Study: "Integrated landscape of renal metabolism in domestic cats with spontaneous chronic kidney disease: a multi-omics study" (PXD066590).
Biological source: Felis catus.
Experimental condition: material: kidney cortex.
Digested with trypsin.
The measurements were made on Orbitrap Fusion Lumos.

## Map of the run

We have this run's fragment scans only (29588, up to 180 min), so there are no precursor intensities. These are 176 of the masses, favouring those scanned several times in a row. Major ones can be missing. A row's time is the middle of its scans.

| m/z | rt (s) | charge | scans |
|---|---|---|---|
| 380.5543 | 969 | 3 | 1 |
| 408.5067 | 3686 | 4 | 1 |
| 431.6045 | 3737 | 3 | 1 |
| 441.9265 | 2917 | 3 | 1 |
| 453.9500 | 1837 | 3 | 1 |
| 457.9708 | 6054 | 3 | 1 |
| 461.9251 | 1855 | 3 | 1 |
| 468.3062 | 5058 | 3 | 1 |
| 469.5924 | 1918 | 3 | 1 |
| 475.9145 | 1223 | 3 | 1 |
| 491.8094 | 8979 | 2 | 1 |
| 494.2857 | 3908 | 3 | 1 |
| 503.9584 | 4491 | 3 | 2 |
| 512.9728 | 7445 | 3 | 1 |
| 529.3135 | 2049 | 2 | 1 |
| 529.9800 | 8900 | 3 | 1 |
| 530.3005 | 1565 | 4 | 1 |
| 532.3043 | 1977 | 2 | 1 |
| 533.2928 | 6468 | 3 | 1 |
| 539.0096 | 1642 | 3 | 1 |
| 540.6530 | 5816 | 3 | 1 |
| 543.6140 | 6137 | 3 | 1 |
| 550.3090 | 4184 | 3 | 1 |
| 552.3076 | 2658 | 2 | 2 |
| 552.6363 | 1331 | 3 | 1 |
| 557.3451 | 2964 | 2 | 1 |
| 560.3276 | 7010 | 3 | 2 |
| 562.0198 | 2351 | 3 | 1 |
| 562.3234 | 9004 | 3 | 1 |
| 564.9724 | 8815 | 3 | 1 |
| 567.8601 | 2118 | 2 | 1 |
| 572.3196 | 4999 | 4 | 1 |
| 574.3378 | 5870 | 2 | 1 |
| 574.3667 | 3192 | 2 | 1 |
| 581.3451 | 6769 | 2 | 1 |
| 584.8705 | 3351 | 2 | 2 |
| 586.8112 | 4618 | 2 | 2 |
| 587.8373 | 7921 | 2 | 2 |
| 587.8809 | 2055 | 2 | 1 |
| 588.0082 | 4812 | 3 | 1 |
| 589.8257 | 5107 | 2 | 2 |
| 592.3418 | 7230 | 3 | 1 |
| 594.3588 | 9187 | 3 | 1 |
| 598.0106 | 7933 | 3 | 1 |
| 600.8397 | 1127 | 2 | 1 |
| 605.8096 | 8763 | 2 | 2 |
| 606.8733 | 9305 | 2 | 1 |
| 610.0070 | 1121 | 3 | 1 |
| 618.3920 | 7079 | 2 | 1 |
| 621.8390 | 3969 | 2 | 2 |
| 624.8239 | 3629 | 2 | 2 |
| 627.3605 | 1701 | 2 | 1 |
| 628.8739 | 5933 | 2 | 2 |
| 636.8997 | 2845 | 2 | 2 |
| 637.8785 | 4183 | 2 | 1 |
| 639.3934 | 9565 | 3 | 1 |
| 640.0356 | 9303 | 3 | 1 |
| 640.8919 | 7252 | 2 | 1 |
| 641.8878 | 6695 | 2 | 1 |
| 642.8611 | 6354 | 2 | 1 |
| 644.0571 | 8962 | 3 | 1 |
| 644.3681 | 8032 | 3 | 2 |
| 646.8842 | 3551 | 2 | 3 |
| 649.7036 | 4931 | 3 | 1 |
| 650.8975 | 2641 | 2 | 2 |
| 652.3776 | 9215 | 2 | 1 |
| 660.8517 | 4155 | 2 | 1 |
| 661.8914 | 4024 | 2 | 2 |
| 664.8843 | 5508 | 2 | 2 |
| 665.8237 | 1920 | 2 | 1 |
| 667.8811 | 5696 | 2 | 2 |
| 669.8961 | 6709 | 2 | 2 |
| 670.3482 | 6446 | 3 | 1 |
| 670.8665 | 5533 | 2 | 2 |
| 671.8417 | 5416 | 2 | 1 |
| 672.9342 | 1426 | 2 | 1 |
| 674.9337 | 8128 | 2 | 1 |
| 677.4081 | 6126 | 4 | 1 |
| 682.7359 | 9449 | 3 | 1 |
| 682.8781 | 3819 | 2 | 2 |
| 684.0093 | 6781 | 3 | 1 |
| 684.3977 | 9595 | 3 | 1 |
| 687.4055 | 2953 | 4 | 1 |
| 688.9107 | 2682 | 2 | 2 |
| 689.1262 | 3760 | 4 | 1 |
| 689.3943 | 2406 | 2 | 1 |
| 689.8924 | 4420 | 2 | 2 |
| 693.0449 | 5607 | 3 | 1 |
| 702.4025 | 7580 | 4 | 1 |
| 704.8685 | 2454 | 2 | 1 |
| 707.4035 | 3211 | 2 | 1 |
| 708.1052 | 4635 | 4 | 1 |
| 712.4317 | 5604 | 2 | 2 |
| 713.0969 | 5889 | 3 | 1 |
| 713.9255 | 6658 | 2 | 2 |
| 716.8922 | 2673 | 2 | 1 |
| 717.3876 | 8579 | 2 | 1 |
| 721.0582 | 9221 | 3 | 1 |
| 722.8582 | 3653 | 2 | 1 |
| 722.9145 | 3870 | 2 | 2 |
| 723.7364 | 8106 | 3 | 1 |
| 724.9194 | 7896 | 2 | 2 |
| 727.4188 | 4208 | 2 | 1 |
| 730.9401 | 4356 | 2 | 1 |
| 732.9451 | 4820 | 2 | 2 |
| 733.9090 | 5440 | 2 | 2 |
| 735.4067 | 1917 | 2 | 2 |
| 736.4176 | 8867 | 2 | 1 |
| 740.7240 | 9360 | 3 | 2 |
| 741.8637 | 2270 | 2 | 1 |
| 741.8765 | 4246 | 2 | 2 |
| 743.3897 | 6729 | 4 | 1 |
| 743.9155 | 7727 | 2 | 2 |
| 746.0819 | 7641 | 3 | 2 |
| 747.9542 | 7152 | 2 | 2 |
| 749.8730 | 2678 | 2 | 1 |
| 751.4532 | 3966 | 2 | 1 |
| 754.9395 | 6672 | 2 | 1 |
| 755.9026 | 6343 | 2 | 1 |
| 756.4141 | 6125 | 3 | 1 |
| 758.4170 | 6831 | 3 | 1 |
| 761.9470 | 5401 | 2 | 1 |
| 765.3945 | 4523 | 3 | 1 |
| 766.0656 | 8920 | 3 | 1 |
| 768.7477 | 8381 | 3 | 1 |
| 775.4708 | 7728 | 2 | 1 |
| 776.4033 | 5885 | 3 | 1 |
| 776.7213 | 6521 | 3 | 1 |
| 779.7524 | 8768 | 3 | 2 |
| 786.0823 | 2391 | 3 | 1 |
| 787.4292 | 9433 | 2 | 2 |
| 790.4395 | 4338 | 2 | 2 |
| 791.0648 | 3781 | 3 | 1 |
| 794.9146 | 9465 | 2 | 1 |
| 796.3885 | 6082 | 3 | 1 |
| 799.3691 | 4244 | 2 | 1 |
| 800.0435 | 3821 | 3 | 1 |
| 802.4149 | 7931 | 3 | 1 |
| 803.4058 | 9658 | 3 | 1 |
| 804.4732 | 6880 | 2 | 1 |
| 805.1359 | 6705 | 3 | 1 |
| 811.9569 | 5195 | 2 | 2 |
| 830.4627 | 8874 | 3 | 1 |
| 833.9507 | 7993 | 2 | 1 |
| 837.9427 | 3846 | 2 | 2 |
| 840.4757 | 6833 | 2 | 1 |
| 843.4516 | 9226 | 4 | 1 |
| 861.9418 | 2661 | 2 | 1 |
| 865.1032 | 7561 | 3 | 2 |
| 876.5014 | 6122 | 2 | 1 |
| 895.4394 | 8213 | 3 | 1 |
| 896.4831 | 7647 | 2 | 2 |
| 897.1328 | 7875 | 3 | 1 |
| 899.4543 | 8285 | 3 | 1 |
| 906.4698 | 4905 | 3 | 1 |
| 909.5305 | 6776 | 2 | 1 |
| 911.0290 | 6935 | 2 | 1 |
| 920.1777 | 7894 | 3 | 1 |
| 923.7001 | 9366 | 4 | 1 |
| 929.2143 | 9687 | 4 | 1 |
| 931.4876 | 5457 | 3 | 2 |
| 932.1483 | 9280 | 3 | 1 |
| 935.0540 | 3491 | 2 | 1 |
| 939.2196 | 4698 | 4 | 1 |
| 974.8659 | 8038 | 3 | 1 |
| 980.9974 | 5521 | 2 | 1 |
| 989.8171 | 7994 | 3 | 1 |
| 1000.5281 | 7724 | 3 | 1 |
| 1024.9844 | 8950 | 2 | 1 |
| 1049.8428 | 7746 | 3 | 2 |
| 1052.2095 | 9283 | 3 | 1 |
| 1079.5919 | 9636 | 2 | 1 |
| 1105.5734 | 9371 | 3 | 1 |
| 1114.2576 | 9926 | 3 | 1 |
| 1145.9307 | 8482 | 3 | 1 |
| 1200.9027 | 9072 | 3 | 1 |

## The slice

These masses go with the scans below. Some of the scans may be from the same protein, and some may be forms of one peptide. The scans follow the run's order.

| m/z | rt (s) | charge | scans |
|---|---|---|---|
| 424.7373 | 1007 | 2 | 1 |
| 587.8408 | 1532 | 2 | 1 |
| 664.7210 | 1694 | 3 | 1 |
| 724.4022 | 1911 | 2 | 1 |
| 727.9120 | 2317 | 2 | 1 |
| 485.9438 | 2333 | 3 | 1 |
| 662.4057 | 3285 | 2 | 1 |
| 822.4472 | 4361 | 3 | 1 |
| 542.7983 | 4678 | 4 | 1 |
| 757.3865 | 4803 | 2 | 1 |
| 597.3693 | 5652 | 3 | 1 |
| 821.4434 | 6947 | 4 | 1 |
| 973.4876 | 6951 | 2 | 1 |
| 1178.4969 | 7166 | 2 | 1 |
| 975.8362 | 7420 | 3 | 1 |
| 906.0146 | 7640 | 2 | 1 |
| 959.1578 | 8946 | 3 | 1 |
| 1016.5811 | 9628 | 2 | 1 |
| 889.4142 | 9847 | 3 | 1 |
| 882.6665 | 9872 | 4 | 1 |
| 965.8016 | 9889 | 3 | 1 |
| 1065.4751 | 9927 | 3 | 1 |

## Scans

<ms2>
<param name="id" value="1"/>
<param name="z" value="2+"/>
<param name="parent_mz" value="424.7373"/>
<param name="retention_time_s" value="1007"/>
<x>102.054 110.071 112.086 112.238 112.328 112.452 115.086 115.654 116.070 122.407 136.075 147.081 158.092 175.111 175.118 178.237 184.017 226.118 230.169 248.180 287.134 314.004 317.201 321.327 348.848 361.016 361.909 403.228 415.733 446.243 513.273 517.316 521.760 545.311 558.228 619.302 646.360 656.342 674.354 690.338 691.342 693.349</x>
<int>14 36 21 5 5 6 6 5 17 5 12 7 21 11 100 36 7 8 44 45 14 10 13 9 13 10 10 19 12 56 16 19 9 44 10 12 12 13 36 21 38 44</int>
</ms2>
Proposed peptide: none found

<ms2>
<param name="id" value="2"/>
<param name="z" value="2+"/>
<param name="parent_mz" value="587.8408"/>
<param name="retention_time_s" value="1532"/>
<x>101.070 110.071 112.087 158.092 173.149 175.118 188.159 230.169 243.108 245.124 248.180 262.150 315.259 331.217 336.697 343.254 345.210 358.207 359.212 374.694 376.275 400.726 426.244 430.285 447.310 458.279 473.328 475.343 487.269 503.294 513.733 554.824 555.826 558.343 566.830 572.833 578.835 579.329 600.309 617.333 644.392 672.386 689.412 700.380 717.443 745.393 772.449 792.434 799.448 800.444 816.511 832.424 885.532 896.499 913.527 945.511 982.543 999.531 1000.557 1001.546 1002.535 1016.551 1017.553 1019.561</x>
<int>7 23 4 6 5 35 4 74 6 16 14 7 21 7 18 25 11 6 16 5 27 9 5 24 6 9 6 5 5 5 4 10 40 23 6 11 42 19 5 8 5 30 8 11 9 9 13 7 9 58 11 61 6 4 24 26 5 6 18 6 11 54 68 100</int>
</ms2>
Proposed peptide: (+229.16)-LSQNQISR (0.70) or (+229.16)-LSQNQLSR (0.30)
The I/L forms fit the peaks equally well.
Identified fragments (first sequence): 175.118 [y1], 262.150 [y2], 503.294 [y4], 617.333 [y5], 745.393 [y6], 832.424 [y7], 343.254 [b1], 430.285 [b2], 558.343 [b3], 672.386 [b4], 800.444 [b5], 913.527 [b6], 1000.557 [b7], 158.092 [y1-17], 245.124 [y2-17], 358.207 [y3-17], 600.309 [y5-17], 896.499 [b6-17], 982.543 [b7-18], 315.259 [a1], 644.392 [a4], 772.449 [a5], 885.532 [a6], 578.835 [precursor-18(2+)], 579.329 [precursor-17(2+)], 101.070 [imm(Q)], 112.087 [imm(R-17)], 230.169 [tag ion]

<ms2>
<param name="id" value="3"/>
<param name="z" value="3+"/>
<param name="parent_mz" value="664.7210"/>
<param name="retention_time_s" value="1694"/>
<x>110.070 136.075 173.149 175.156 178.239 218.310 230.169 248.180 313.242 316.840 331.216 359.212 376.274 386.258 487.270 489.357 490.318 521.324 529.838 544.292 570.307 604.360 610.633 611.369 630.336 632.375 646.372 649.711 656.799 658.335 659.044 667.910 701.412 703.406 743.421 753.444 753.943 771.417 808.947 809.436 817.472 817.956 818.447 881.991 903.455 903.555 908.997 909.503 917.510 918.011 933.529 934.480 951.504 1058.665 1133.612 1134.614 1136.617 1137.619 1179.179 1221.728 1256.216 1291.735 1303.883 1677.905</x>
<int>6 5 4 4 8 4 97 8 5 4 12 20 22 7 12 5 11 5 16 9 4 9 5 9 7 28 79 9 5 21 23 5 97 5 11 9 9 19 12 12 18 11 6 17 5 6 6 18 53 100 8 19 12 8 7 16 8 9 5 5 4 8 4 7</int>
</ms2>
Proposed peptide: (+229.16)-EQGNIYK(+229.16)PNNK(+229.16) (0.99)
Identified fragments: 376.274 [y1], 490.318 [y2], 604.360 [y3], 701.412 [y4], 1058.665 [y5], 529.838 [y5(2+)], 1221.728 [y6], 611.369 [y6(2+)], 667.910 [y7(2+)], 753.444 [y9(2+)], 817.472 [y10(2+)], 359.212 [b1], 487.270 [b2], 544.292 [b3], 658.335 [b4], 771.417 [b5], 934.480 [b6], 1291.735 [b7], 646.372 [b7(2+)], 808.947 [b10(2+)], 521.324 [y5-17(2+)], 331.216 [a1], 630.336 [a4], 743.421 [a5], 659.044 [precursor-17(3+)], 136.075 [imm(Y)], 230.169 [tag ion], 753.943 [y9(2+)+i]

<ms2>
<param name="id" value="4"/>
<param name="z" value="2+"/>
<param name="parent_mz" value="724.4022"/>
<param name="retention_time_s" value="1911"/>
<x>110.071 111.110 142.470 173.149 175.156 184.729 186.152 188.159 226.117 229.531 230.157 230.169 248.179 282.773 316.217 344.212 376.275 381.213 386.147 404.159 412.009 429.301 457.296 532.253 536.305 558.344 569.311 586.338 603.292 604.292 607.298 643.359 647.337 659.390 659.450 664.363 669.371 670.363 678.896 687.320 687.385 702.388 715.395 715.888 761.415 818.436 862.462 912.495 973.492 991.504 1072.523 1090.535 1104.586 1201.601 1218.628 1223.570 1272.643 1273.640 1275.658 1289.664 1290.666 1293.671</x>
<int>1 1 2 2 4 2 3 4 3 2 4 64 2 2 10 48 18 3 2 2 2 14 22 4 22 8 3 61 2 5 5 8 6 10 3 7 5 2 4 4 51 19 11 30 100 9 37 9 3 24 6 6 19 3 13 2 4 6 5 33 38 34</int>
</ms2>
Proposed peptide: (+229.16)-NLETPQC(+57.02)K(+229.16) (0.99)
Identified fragments: 376.275 [y1], 536.305 [y2], 664.363 [y3], 761.415 [y4], 381.213 [y4(2+)], 862.462 [y5], 991.504 [y6], 1104.586 [y7], 344.212 [b1], 457.296 [b2], 586.338 [b3], 687.385 [b4], 912.495 [b6], 1072.523 [b7], 647.337 [y3-17], 973.492 [y6-18], 569.311 [b3-17], 669.371 [b4-18], 670.363 [b4-17], 316.217 [a1], 429.301 [a2], 558.344 [a3], 659.390 [a4], 715.395 [precursor-18(2+)], 715.888 [precursor-17(2+)], 226.117 [int PQ], 386.147 [int PQC(+57.02)], 230.169 [tag ion]

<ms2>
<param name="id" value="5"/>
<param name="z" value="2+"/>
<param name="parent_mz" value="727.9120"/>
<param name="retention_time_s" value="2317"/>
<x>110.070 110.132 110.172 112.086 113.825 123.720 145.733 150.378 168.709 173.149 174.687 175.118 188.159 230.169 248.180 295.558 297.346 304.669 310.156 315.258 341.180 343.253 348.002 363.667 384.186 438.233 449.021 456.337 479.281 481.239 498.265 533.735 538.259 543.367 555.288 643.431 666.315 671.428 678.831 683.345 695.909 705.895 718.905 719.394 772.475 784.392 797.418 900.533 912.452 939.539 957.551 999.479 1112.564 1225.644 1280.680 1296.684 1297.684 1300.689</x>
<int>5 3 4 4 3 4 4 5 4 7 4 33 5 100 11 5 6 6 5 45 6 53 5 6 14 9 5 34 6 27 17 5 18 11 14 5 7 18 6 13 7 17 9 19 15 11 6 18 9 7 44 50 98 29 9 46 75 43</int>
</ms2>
Proposed peptide: (+229.16)-ILSQTQGPPER (0.99)
Identified fragments: 175.118 [y1], 498.265 [y4], 555.288 [y5], 683.345 [y6], 784.392 [y7], 912.452 [y8], 999.479 [y9], 1112.564 [y10], 343.253 [b1], 456.337 [b2], 543.367 [b3], 671.428 [b4], 772.475 [b5], 900.533 [b6], 957.551 [b7], 384.186 [y3-17], 481.239 [y4-17], 538.259 [y5-17], 666.315 [y6-17], 939.539 [b7-18], 315.258 [a1], 643.431 [a4], 718.905 [precursor-18(2+)], 719.394 [precursor-17(2+)], 112.086 [imm(R-17)], 230.169 [tag ion]

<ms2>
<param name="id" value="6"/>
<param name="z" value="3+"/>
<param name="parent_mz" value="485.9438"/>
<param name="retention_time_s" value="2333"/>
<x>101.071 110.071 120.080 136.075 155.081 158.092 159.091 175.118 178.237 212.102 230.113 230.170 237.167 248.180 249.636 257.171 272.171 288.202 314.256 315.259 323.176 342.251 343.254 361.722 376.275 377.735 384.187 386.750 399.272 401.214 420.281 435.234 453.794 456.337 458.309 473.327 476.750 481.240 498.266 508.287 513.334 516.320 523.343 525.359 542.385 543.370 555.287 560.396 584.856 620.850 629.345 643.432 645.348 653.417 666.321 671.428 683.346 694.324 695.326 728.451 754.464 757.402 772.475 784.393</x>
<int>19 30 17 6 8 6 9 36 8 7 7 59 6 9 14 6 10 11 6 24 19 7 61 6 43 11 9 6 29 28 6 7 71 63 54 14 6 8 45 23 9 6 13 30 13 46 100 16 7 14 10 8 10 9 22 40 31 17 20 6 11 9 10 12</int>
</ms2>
Proposed peptide: (+229.16)-ILSQTQGPPER via the M+1 peak (0.99)
Identified fragments: 175.118 [y1], 401.214 [y3], 498.266 [y4], 249.636 [y4(2+)], 555.287 [y5], 683.346 [y6], 784.393 [y7], 343.254 [b1], 456.337 [b2], 543.370 [b3], 671.428 [b4], 772.475 [b5], 158.092 [y1-17], 384.187 [y3-17], 481.240 [y4-17], 666.321 [y6-17], 525.359 [b3-18], 653.417 [b4-18], 754.464 [b5-18], 315.259 [a1], 643.432 [a4], 155.081 [int GP], 212.102 [int QT-18], 230.113 [int QT], 101.071 [imm(Q)], 230.170 [tag ion]

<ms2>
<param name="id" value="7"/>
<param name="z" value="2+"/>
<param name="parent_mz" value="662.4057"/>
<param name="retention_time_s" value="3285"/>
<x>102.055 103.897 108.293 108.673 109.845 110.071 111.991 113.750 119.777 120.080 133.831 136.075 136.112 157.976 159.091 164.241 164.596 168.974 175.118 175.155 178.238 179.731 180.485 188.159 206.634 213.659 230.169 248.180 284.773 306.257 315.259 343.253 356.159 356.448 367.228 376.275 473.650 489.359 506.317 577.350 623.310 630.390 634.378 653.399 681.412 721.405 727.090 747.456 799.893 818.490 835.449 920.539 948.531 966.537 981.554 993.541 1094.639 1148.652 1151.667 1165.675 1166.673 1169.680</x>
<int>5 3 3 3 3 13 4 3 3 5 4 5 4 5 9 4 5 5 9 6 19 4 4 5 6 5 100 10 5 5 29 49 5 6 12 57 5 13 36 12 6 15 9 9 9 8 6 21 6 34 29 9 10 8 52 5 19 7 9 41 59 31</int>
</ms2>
Proposed peptide: (+229.16)-LYAGSNIK(+229.16) (0.99)
Identified fragments: 376.275 [y1], 489.359 [y2], 747.456 [y5], 818.490 [y6], 981.554 [y7], 343.253 [b1], 506.317 [b2], 577.350 [b3], 634.378 [b4], 721.405 [b5], 835.449 [b6], 948.531 [b7], 315.259 [a1], 920.539 [a7], 653.399 [precursor-18(2+)], 136.075 [imm(Y)], 230.169 [tag ion]

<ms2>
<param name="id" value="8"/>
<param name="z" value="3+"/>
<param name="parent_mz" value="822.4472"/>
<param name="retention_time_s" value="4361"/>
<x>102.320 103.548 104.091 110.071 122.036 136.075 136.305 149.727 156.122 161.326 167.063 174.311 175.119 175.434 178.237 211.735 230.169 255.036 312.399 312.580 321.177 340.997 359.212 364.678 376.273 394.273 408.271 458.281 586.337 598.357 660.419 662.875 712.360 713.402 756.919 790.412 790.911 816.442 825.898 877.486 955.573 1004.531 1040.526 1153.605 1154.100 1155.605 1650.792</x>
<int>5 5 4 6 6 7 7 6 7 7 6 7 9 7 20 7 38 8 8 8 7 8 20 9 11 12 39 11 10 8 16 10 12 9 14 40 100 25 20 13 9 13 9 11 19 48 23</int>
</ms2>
Proposed peptide: (+229.16)-EVK(+229.16)PPGEETSQLYSISSR (0.99)
Identified fragments: 175.119 [y1], 712.360 [y6], 1040.526 [y9], 1650.792 [y15], 825.898 [y15(2+)], 1004.531 [y16(2+)], 359.212 [b1], 458.281 [b2], 408.271 [b3(2+)], 598.357 [b7(2+)], 662.875 [b8(2+)], 713.402 [b9(2+)], 756.919 [b10(2+)], 877.486 [b12(2+)], 816.442 [precursor-18(3+)], 136.075 [imm(Y)], 230.169 [tag ion]

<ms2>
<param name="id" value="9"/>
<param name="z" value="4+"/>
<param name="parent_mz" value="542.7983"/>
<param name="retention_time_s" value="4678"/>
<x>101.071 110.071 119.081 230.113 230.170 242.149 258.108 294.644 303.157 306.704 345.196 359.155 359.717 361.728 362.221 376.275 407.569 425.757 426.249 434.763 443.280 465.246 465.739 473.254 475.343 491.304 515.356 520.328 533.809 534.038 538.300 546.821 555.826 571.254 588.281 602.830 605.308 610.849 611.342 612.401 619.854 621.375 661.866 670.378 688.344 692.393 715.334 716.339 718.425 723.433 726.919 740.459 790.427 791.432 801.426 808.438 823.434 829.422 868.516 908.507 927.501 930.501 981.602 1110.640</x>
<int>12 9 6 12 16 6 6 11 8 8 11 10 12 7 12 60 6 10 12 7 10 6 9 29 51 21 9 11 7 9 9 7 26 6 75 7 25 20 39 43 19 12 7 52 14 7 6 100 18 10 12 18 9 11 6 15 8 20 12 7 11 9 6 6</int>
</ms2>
Proposed peptide: (+229.16)-DQDQLTQELQQHVK(+229.16) (0.99)
Identified fragments: 376.275 [y1], 475.343 [y2], 612.401 [y3], 306.704 [y3(2+)], 740.459 [y4], 868.516 [y5], 434.763 [y5(2+)], 981.602 [y6], 491.304 [y6(2+)], 1110.640 [y7], 555.826 [y7(2+)], 619.854 [y8(2+)], 670.378 [y9(2+)], 726.919 [y10(2+)], 345.196 [b1], 473.254 [b2], 588.281 [b3], 716.339 [b4], 829.422 [b5], 723.433 [y4-17], 362.221 [y4-17(2+)], 426.249 [y5-17(2+)], 546.821 [y7-18(2+)], 610.849 [y8-18(2+)], 611.342 [y8-17(2+)], 661.866 [y9-17(2+)], 571.254 [b3-17], 688.344 [a4], 801.426 [a5], 538.300 [precursor-18(4+)], 230.113 [int TQ], 242.149 [int QL], 258.108 [int QE], 359.155 [int TQE], 101.071 [imm(Q)], 110.071 [imm(H)], 230.170 [tag ion]

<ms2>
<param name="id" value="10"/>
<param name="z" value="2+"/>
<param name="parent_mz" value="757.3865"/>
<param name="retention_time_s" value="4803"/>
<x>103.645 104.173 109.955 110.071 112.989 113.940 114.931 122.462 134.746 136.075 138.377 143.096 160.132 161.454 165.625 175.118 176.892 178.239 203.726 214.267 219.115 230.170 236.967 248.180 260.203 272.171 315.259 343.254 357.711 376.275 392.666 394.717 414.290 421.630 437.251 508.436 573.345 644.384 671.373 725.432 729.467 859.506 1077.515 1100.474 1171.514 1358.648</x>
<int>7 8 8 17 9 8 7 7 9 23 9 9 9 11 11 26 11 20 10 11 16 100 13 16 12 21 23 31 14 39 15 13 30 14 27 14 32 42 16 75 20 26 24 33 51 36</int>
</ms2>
Proposed peptide: (+229.16)-IAPC(+57.02)YQDYVR (0.99)
Identified fragments: 175.118 [y1], 437.251 [y3], 1100.474 [y8], 1171.514 [y9], 343.254 [b1], 414.290 [b2], 671.373 [b4], 1077.515 [b7], 315.259 [a1], 136.075 [imm(Y)], 230.170 [tag ion]

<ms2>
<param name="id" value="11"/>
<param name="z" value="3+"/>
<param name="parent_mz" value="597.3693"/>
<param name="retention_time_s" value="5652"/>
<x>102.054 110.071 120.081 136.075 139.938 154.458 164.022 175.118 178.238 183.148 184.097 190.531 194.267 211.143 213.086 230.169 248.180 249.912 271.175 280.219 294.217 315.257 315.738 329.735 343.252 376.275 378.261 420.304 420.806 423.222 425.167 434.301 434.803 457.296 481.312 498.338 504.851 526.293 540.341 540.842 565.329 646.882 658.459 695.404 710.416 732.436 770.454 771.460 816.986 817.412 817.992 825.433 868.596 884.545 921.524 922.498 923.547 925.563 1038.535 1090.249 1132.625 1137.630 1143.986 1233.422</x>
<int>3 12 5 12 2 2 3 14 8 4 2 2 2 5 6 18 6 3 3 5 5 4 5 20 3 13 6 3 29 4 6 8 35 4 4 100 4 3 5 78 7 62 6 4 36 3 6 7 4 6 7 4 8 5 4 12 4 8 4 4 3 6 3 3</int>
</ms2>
Proposed peptide: (+229.16)-K(+229.16)APLPDPDPLLR (0.99)
Identified fragments: 175.118 [y1], 498.338 [y4], 710.416 [y6], 922.498 [y8], 1132.625 [y10], 294.217 [b1(2+)], 658.459 [b2], 329.735 [b2(2+)], 378.261 [b3(2+)], 868.596 [b4], 434.803 [b4(2+)], 540.842 [b6(2+)], 646.882 [b8(2+)], 695.404 [b9(2+)], 271.175 [y2-17], 481.312 [y4-17], 183.148 [int PL-28], 211.143 [int PL], 213.086 [int PD], 423.222 [int PLPD], 425.167 [int PDPD], 230.169 [tag ion]

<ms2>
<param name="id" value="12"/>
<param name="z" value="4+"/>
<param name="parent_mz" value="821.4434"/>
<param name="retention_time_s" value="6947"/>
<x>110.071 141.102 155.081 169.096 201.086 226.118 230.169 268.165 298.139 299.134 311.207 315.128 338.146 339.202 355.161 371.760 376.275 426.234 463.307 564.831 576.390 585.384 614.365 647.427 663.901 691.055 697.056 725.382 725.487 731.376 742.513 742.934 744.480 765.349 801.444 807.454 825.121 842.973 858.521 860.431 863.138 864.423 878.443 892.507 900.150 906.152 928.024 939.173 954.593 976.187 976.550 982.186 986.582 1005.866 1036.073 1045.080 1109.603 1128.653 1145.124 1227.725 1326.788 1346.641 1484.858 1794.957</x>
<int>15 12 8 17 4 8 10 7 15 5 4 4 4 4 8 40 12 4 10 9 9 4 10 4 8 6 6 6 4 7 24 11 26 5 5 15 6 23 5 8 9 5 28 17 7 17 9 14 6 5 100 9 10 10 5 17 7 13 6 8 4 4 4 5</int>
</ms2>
Proposed peptide: IGPAEVENALAEHPAVAESAVVSSPDPIRK(+229.16) (0.99)
Identified fragments: 376.275 [y1], 742.513 [y4], 371.760 [y4(2+)], 954.593 [y6], 1128.653 [y8], 564.831 [y8(2+)], 1227.725 [y9], 614.365 [y9(2+)], 1326.788 [y10], 663.901 [y10(2+)], 1484.858 [y12], 742.934 [y12(2+)], 807.454 [y13(2+)], 842.973 [y14(2+)], 892.507 [y15(2+)], 928.024 [y16(2+)], 976.550 [y17(2+)], 1045.080 [y18(2+)], 697.056 [y18(3+)], 1109.603 [y19(2+)], 1145.124 [y20(2+)], 801.444 [y21(3+)], 825.121 [y22(3+)], 863.138 [y23(3+)], 906.152 [y24(3+)], 939.173 [y25(3+)], 982.186 [y26(3+)], 1005.866 [y27(3+)], 268.165 [b3], 339.202 [b4], 725.487 [y4-17], 1036.073 [y18-18(2+)], 311.207 [a4], 141.102 [int PA-28], 155.081 [int GP], 169.096 [int PA], 201.086 [int AE], 226.118 [int GPA], 298.139 [int PAE], 315.128 [int ENA], 338.146 [int AEH], 355.161 [int GPAE], 110.071 [imm(H)], 230.169 [tag ion]

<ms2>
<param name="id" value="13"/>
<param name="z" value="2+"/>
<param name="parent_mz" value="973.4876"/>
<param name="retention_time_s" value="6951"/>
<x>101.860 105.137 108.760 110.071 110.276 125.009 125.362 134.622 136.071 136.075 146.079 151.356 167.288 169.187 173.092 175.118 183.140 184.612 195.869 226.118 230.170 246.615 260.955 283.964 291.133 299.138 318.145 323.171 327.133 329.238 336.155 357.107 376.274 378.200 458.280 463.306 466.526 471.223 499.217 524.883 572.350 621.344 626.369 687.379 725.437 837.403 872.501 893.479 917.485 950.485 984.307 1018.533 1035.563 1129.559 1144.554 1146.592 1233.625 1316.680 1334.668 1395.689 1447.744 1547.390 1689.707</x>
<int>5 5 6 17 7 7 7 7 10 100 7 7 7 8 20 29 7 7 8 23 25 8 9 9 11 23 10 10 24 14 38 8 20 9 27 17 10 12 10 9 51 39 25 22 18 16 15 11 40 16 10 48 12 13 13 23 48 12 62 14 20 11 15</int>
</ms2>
Proposed peptide: TAYYLTSQTMVDNVALR (0.99)
Identified fragments: 175.118 [y1], 572.350 [y5], 687.379 [y6], 917.485 [y8], 1018.533 [y9], 1146.592 [y10], 1233.625 [y11], 1334.668 [y12], 1447.744 [y13], 173.092 [b2], 336.155 [b3], 499.217 [b4], 1129.559 [y10-17], 318.145 [b3-18], 471.223 [a4], 299.138 [int YY-28], 327.133 [int YY], 378.200 [int YLT], 136.075 [imm(Y)]

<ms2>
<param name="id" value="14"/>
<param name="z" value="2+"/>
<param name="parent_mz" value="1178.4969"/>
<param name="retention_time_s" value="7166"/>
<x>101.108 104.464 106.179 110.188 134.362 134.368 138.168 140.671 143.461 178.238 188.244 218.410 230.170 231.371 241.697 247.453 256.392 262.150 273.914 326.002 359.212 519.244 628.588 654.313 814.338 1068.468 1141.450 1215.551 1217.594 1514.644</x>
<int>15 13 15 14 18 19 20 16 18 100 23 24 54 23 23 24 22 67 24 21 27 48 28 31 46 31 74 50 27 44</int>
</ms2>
Proposed peptide: (+229.16)-EC(+57.02)YC(+57.02)PSDFPSALYC(+57.02)DSR (0.90)
Identified fragments: 262.150 [y2], 1068.468 [y9], 1215.551 [y10], 1514.644 [y13], 359.212 [b1], 519.244 [b2], 1141.450 [b7], 654.313 [a3], 230.170 [tag ion]

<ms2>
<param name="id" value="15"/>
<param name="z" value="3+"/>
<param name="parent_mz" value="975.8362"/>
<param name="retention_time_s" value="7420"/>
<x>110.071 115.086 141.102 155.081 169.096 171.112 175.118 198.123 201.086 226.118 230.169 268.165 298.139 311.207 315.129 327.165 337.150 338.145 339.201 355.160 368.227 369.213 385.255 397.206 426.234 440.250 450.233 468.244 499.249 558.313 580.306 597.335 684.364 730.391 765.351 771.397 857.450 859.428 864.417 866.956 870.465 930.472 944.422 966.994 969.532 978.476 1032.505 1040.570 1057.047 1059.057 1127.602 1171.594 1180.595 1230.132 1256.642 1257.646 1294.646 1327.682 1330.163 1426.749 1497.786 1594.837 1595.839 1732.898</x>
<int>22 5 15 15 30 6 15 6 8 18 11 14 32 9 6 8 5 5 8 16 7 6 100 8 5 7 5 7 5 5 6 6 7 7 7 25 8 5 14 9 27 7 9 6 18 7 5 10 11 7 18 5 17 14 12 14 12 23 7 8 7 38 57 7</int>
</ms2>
Against scan 12, this peptide measures about 357.26 Da lighter. Recurring here: scan 12's b3 and b4. Shifted by that mass: scan 12's y4 to 385.255 (y3 here), y6 to 597.335 (y5 here), y8 to 771.397 (y7 here), y9 to 870.465 (y8 here), y10 to 969.532 (y9 here).
Proposed peptide: IGPAEVENALAEHPAVAESAVVSSPDPIR (0.99)
Identified fragments: 175.118 [y1], 385.255 [y3], 597.335 [y5], 684.364 [y6], 771.397 [y7], 870.465 [y8], 969.532 [y9], 1040.570 [y10], 1127.602 [y11], 1256.642 [y12], 1327.682 [y13], 1426.749 [y14], 1497.786 [y15], 1594.837 [y16], 171.112 [b2], 268.165 [b3], 339.201 [b4], 468.244 [b5], 368.227 [y3-17], 580.306 [y5-17], 857.450 [y17-18(2+)], 450.233 [b5-18], 311.207 [a4], 440.250 [a5], 141.102 [int PA-28], 155.081 [int GP], 169.096 [int PA], 201.086 [int AE], 226.118 [int GPA], 298.139 [int PAE], 315.129 [int ENA], 338.145 [int AEH], 355.160 [int GPAE], 397.206 [int PAEV], 110.071 [imm(H)], 1257.646 [y12+i], 1595.839 [y16+i]

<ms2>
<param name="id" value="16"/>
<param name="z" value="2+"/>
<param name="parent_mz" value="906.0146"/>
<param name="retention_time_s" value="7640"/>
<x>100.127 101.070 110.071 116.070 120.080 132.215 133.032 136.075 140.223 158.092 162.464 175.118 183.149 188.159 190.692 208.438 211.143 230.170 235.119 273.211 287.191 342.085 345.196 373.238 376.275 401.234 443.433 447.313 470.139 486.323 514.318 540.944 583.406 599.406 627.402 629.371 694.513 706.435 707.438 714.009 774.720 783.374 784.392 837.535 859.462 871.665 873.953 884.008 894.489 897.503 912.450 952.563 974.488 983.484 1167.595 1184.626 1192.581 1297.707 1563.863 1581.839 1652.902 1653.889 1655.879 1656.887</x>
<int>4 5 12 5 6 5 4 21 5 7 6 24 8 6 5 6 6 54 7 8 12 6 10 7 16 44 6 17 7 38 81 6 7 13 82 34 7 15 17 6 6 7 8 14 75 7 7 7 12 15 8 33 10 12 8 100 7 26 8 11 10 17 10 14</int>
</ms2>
Proposed peptide: (+229.16)-GNILPIN(+0.98)TEGNIGIR (0.99)
Identified fragments: 175.118 [y1], 629.371 [y6], 859.462 [y8], 974.488 [y9], 1184.626 [y11], 1297.707 [y12], 287.191 [b1], 401.234 [b2], 514.318 [b3], 627.402 [b4], 837.535 [b6], 952.563 [b7], 158.092 [y1-17], 1167.595 [y11-17], 373.238 [a2], 486.323 [a3], 599.406 [a4], 897.503 [precursor-17(2+)], 183.149 [int LP-28], 211.143 [int LP], 230.170 [tag ion]

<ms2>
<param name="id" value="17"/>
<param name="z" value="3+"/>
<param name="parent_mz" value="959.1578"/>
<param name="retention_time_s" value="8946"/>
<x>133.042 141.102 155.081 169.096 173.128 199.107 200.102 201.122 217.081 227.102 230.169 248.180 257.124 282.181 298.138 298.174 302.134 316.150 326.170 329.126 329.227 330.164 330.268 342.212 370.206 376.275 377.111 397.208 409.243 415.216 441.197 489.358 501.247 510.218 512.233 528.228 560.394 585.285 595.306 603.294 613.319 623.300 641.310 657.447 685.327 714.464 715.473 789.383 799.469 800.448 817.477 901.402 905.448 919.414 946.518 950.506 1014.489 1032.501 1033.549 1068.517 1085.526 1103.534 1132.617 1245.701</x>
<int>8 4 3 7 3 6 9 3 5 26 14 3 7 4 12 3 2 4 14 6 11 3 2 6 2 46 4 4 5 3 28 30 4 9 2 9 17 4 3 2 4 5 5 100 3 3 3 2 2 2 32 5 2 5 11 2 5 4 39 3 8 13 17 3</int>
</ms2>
Proposed peptide: AQGIMTTDTLAPEVDSLVSEC(+57.02)PALK(+229.16) (0.99)
Identified fragments: 376.275 [y1], 489.358 [y2], 560.394 [y3], 657.447 [y4], 329.227 [y4(2+)], 817.477 [y5], 409.243 [y5(2+)], 946.518 [y6], 1033.549 [y7], 1132.617 [y8], 1245.701 [y9], 200.102 [b2], 257.124 [b3], 370.206 [b4], 501.247 [b5], 919.414 [b9], 1032.501 [b10], 1103.534 [b11], 800.448 [y5-17], 685.327 [b7-18], 901.402 [b9-18], 1014.489 [b10-18], 1085.526 [b11-18], 342.212 [a4], 141.102 [int AP-28], 169.096 [int AP], 173.128 [int SL-28], 199.107 [int PE-28], 201.122 [int SL], 217.081 [int TD], 227.102 [int PE], 282.181 [int LAP], 298.138 [int APE], 302.134 [int VDS], 316.150 [int DSL], 326.170 [int PEV], 329.126 [int C(+57.02)PA], 330.164 [int DTL], 377.111 [int SEC(+57.02)], 397.208 [int APEV], 415.216 [int VDSL], 441.197 [int PEVD], 528.228 [int PEVDS], 641.310 [int PEVDSL], 133.042 [imm(C(cam))], 230.169 [tag ion]

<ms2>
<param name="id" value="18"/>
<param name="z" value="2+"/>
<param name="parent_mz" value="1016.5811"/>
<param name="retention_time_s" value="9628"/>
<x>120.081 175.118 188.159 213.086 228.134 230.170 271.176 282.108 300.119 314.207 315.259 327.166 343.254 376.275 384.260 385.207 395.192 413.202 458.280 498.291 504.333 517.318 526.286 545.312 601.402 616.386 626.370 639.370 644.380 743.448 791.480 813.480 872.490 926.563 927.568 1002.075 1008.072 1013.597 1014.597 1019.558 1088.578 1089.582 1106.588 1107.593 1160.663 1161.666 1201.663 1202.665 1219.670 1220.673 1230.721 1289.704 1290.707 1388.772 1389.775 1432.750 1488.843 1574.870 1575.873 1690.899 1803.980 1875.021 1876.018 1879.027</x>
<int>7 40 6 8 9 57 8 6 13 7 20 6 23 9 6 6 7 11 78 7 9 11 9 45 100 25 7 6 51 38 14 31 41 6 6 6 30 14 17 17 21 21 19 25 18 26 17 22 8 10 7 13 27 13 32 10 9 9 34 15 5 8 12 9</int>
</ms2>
Proposed peptide: (+229.16)-LDSVVEFSIPDSLLIR (0.99)
Identified fragments: 175.118 [y1], 601.402 [y5], 813.480 [y7], 926.563 [y8], 1013.597 [y9], 1160.663 [y10], 1289.704 [y11], 1388.772 [y12], 1574.870 [y14], 343.254 [b1], 458.280 [b2], 545.312 [b3], 644.380 [b4], 743.448 [b5], 872.490 [b6], 1019.558 [b7], 1106.588 [b8], 1219.670 [b9], 271.176 [y2-17], 384.260 [y3-17], 498.291 [y9-18(2+)], 626.370 [b4-18], 1088.578 [b8-18], 1201.663 [b9-18], 315.259 [a1], 517.318 [a3], 616.386 [a4], 1008.072 [precursor-17(2+)], 213.086 [int PD], 282.108 [int PDS-18], 300.119 [int PDS], 314.207 [int SLL], 413.202 [int SIPD], 526.286 [int PDSLL], 639.370 [int PDSLLI], 120.081 [imm(F)], 230.170 [tag ion], 927.568 [y8+i], 1014.597 [y9+i], 1089.582 [b8-18+i], 1107.593 [b8+i], 1161.666 [y10+i], 1202.665 [b9-18+i], 1220.673 [b9+i]

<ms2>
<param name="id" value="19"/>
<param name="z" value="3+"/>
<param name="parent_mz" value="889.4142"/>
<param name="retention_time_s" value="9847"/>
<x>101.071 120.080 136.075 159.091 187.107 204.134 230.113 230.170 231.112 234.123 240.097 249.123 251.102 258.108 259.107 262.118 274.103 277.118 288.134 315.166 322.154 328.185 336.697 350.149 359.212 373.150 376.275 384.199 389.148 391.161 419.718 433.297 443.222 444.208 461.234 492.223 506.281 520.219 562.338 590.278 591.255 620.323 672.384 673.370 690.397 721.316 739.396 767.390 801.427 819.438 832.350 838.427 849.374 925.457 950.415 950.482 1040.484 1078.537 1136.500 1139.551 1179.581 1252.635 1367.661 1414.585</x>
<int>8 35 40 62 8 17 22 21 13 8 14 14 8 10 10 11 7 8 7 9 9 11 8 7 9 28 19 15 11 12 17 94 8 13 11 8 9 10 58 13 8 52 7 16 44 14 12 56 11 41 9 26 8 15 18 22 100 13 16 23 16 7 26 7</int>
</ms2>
Proposed peptide: EFNFASDVLDYWTQMEQEGK(+229.16) (0.99)
Identified fragments: 376.275 [y1], 433.297 [y2], 562.338 [y3], 690.397 [y4], 819.438 [y5], 950.482 [y6], 1078.537 [y7], 1179.581 [y8], 277.118 [b2], 391.161 [b3], 672.384 [y4-18], 673.370 [y4-17], 336.697 [y4-18(2+)], 801.427 [y5-18], 259.107 [b2-18], 373.150 [b3-18], 520.219 [b4-18], 591.255 [b5-18], 249.123 [a2], 230.113 [int TQ], 234.123 [int FN-28], 240.097 [int EQ-18], 258.108 [int EQ], 262.118 [int FN], 274.103 [int ASD], 288.134 [int WT], 322.154 [int YW-28], 328.185 [int DVL], 350.149 [int YW], 389.148 [int QME], 101.071 [imm(Q)], 120.080 [imm(F)], 136.075 [imm(Y)], 159.091 [imm(W)], 230.170 [tag ion]

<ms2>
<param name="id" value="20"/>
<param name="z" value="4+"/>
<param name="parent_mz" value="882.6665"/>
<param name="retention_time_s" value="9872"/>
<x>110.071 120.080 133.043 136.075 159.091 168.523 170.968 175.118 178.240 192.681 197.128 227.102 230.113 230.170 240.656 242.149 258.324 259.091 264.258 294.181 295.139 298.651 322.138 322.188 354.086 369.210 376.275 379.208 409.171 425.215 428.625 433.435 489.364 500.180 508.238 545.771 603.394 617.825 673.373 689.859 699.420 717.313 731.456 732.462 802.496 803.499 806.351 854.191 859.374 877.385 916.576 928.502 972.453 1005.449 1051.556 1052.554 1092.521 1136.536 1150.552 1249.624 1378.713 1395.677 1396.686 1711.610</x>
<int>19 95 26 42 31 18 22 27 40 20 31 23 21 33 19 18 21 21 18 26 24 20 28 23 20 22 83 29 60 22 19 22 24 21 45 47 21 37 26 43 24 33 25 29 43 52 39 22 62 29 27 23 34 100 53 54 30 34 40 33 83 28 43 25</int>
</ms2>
Proposed peptide: (+229.16)-EEC(+57.02)GTAQPSQC(+57.02)PEGFELPPVILFSMDGFR (0.90)
Identified fragments: 175.118 [y1], 322.188 [y2], 379.208 [y3], 859.374 [y7], 972.453 [y8], 1378.713 [y12], 689.859 [y12(2+)], 806.351 [b5], 877.385 [b6], 1005.449 [b7], 230.113 [int GTA], 294.181 [int PPV], 120.080 [imm(F)], 133.043 [imm(C(cam))], 230.170 [tag ion]

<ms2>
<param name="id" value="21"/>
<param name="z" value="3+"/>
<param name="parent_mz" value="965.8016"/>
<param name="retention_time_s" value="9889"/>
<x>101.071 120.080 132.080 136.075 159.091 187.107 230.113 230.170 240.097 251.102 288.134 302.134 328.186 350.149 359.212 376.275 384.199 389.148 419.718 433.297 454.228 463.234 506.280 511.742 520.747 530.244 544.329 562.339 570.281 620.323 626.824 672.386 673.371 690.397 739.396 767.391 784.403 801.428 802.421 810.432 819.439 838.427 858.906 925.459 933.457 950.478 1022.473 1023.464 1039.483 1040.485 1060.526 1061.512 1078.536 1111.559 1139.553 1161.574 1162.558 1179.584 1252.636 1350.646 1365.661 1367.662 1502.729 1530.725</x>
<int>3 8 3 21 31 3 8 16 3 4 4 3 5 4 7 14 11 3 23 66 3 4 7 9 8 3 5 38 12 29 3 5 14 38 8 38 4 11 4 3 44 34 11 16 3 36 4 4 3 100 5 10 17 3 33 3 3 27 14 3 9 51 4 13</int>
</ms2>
Compared with scan 19, the neutral mass is about 229.16 Da heavier. The peaks in common include that scan's y1, y2, y3, y4, y5, y6, y7 and y8. Shifted by that mass: scan 19's b2 to 506.280, b3 to 620.323.
Proposed peptide: (+229.16)-EFNFASDVLDYWTQMEQEGK(+229.16) (0.99)
Identified fragments: 376.275 [y1], 433.297 [y2], 562.339 [y3], 690.397 [y4], 819.439 [y5], 950.478 [y6], 1078.536 [y7], 1179.584 [y8], 1365.661 [y9], 359.212 [b1], 506.280 [b2], 620.323 [b3], 767.391 [b4], 838.427 [b5], 925.459 [b6], 1040.485 [b7], 1139.553 [b8], 1252.636 [b9], 1367.662 [b10], 1530.725 [b11], 544.329 [y3-18], 672.386 [y4-18], 673.371 [y4-17], 801.428 [y5-18], 933.457 [y6-17], 1060.526 [y7-18], 1061.512 [y7-17], 1161.574 [y8-18], 1162.558 [y8-17], 1022.473 [b7-18], 1023.464 [b7-17], 1350.646 [b10-17], 739.396 [a4], 810.432 [a5], 1111.559 [a8], 1502.729 [a11], 230.113 [int TQ], 288.134 [int WT], 302.134 [int SDV], 328.186 [int DVL], 350.149 [int YW], 389.148 [int QME], 101.071 [imm(Q)], 120.080 [imm(F)], 136.075 [imm(Y)], 159.091 [imm(W)], 230.170 [tag ion]

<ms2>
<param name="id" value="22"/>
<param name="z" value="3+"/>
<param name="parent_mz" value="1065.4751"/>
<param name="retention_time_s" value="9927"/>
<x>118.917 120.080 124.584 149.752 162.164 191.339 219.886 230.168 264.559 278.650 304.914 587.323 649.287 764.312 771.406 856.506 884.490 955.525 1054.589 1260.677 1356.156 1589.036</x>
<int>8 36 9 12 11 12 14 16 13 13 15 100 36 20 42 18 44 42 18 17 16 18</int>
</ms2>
Proposed peptide: (+229.16)-ELDPSIAVGFFC(+57.02)QTEEDFDDWC(+57.02)QR via the M+1 peak (0.90)
Identified fragments: 649.287 [y4], 764.312 [y5], 587.323 [b3], 771.406 [b5], 884.490 [b6], 955.525 [b7], 1054.589 [b8], 120.080 [imm(F)], 230.168 [tag ion]

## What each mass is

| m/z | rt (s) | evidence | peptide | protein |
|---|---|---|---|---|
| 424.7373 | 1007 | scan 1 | not assigned | - |
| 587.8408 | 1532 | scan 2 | (+229.16)-LSQNQISR (I or L uncertain) | PRELP |
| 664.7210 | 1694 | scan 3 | (+229.16)-EQGNIYK(+229.16)PNNK(+229.16) | CAV1 |
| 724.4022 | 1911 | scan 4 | (+229.16)-NLETPQC(+57.02)K(+229.16) | AK2 |
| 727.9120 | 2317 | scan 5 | (+229.16)-ILSQTQGPPER | XYLB |
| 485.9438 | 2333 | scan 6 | (+229.16)-ILSQTQGPPER via the M+1 peak | XYLB |
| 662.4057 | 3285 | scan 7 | (+229.16)-LYAGSNIK(+229.16) | TXNRD1 |
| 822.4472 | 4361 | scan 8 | (+229.16)-EVK(+229.16)PPGEETSQLYSISSR | IL16 |
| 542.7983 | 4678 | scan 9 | (+229.16)-DQDQLTQELQQHVK(+229.16) | ACSM1 |
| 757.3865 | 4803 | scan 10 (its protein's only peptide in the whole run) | (+229.16)-IAPC(+57.02)YQDYVR | ITGA4 (rests on one peptide) |
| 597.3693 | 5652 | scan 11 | (+229.16)-K(+229.16)APLPDPDPLLR | IL16 |
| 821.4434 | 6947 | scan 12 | IGPAEVENALAEHPAVAESAVVSSPDPIRK(+229.16) | ACSM1 |
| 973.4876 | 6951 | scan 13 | TAYYLTSQTMVDNVALR | ECHDC3 |
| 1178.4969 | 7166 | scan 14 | (+229.16)-EC(+57.02)YC(+57.02)PSDFPSALYC(+57.02)DSR | PRELP |
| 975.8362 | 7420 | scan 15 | IGPAEVENALAEHPAVAESAVVSSPDPIR | ACSM1 |
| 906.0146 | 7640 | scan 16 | (+229.16)-GNILPIN(+0.98)TEGNIGIR | ACSM1 |
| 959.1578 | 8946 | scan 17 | AQGIMTTDTLAPEVDSLVSEC(+57.02)PALK(+229.16) | ACSM1 |
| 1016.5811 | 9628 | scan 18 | (+229.16)-LDSVVEFSIPDSLLIR | AK2 |
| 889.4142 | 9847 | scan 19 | EFNFASDVLDYWTQMEQEGK(+229.16) | ACSM1 |
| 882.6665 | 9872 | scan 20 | (+229.16)-EEC(+57.02)GTAQPSQC(+57.02)PEGFELPPVILFSMDGFR | ENPP3 |
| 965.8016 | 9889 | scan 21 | (+229.16)-EFNFASDVLDYWTQMEQEGK(+229.16) | ACSM1 |
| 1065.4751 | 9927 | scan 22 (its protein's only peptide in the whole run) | (+229.16)-ELDPSIAVGFFC(+57.02)QTEEDFDDWC(+57.02)QR via the M+1 peak | ATG4B (rests on one peptide) |

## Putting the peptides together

- Scans 2 and 14: 2 peptides of LRRNT domain-containing protein (PRELP, A0ABI7XYS0). These scans cover residues 73-89 and 175-182 of its 379 residues.
- Scans 4 and 18: 2 peptides of Adenylate kinase 2, mitochondrial (AK2, A0ABI8AP21). These scans cover residues 88-95 and 124-139 of its 302 residues.
- Scans 8 and 11: 2 peptides of Pro-interleukin-16 (IL16, A0ABI7ZVL7). These scans cover residues 1091-1102 and 1135-1152 of its 1490 residues.
- Scans 9, 12, 15, 16, 17, 19 and 21: 6 peptides of medium-chain acyl-CoA ligase (ACSM1, A0ABI7Z394). These scans cover residues 48-67, 159-183, 405-419, 479-508 and 525-538 of its 577 residues.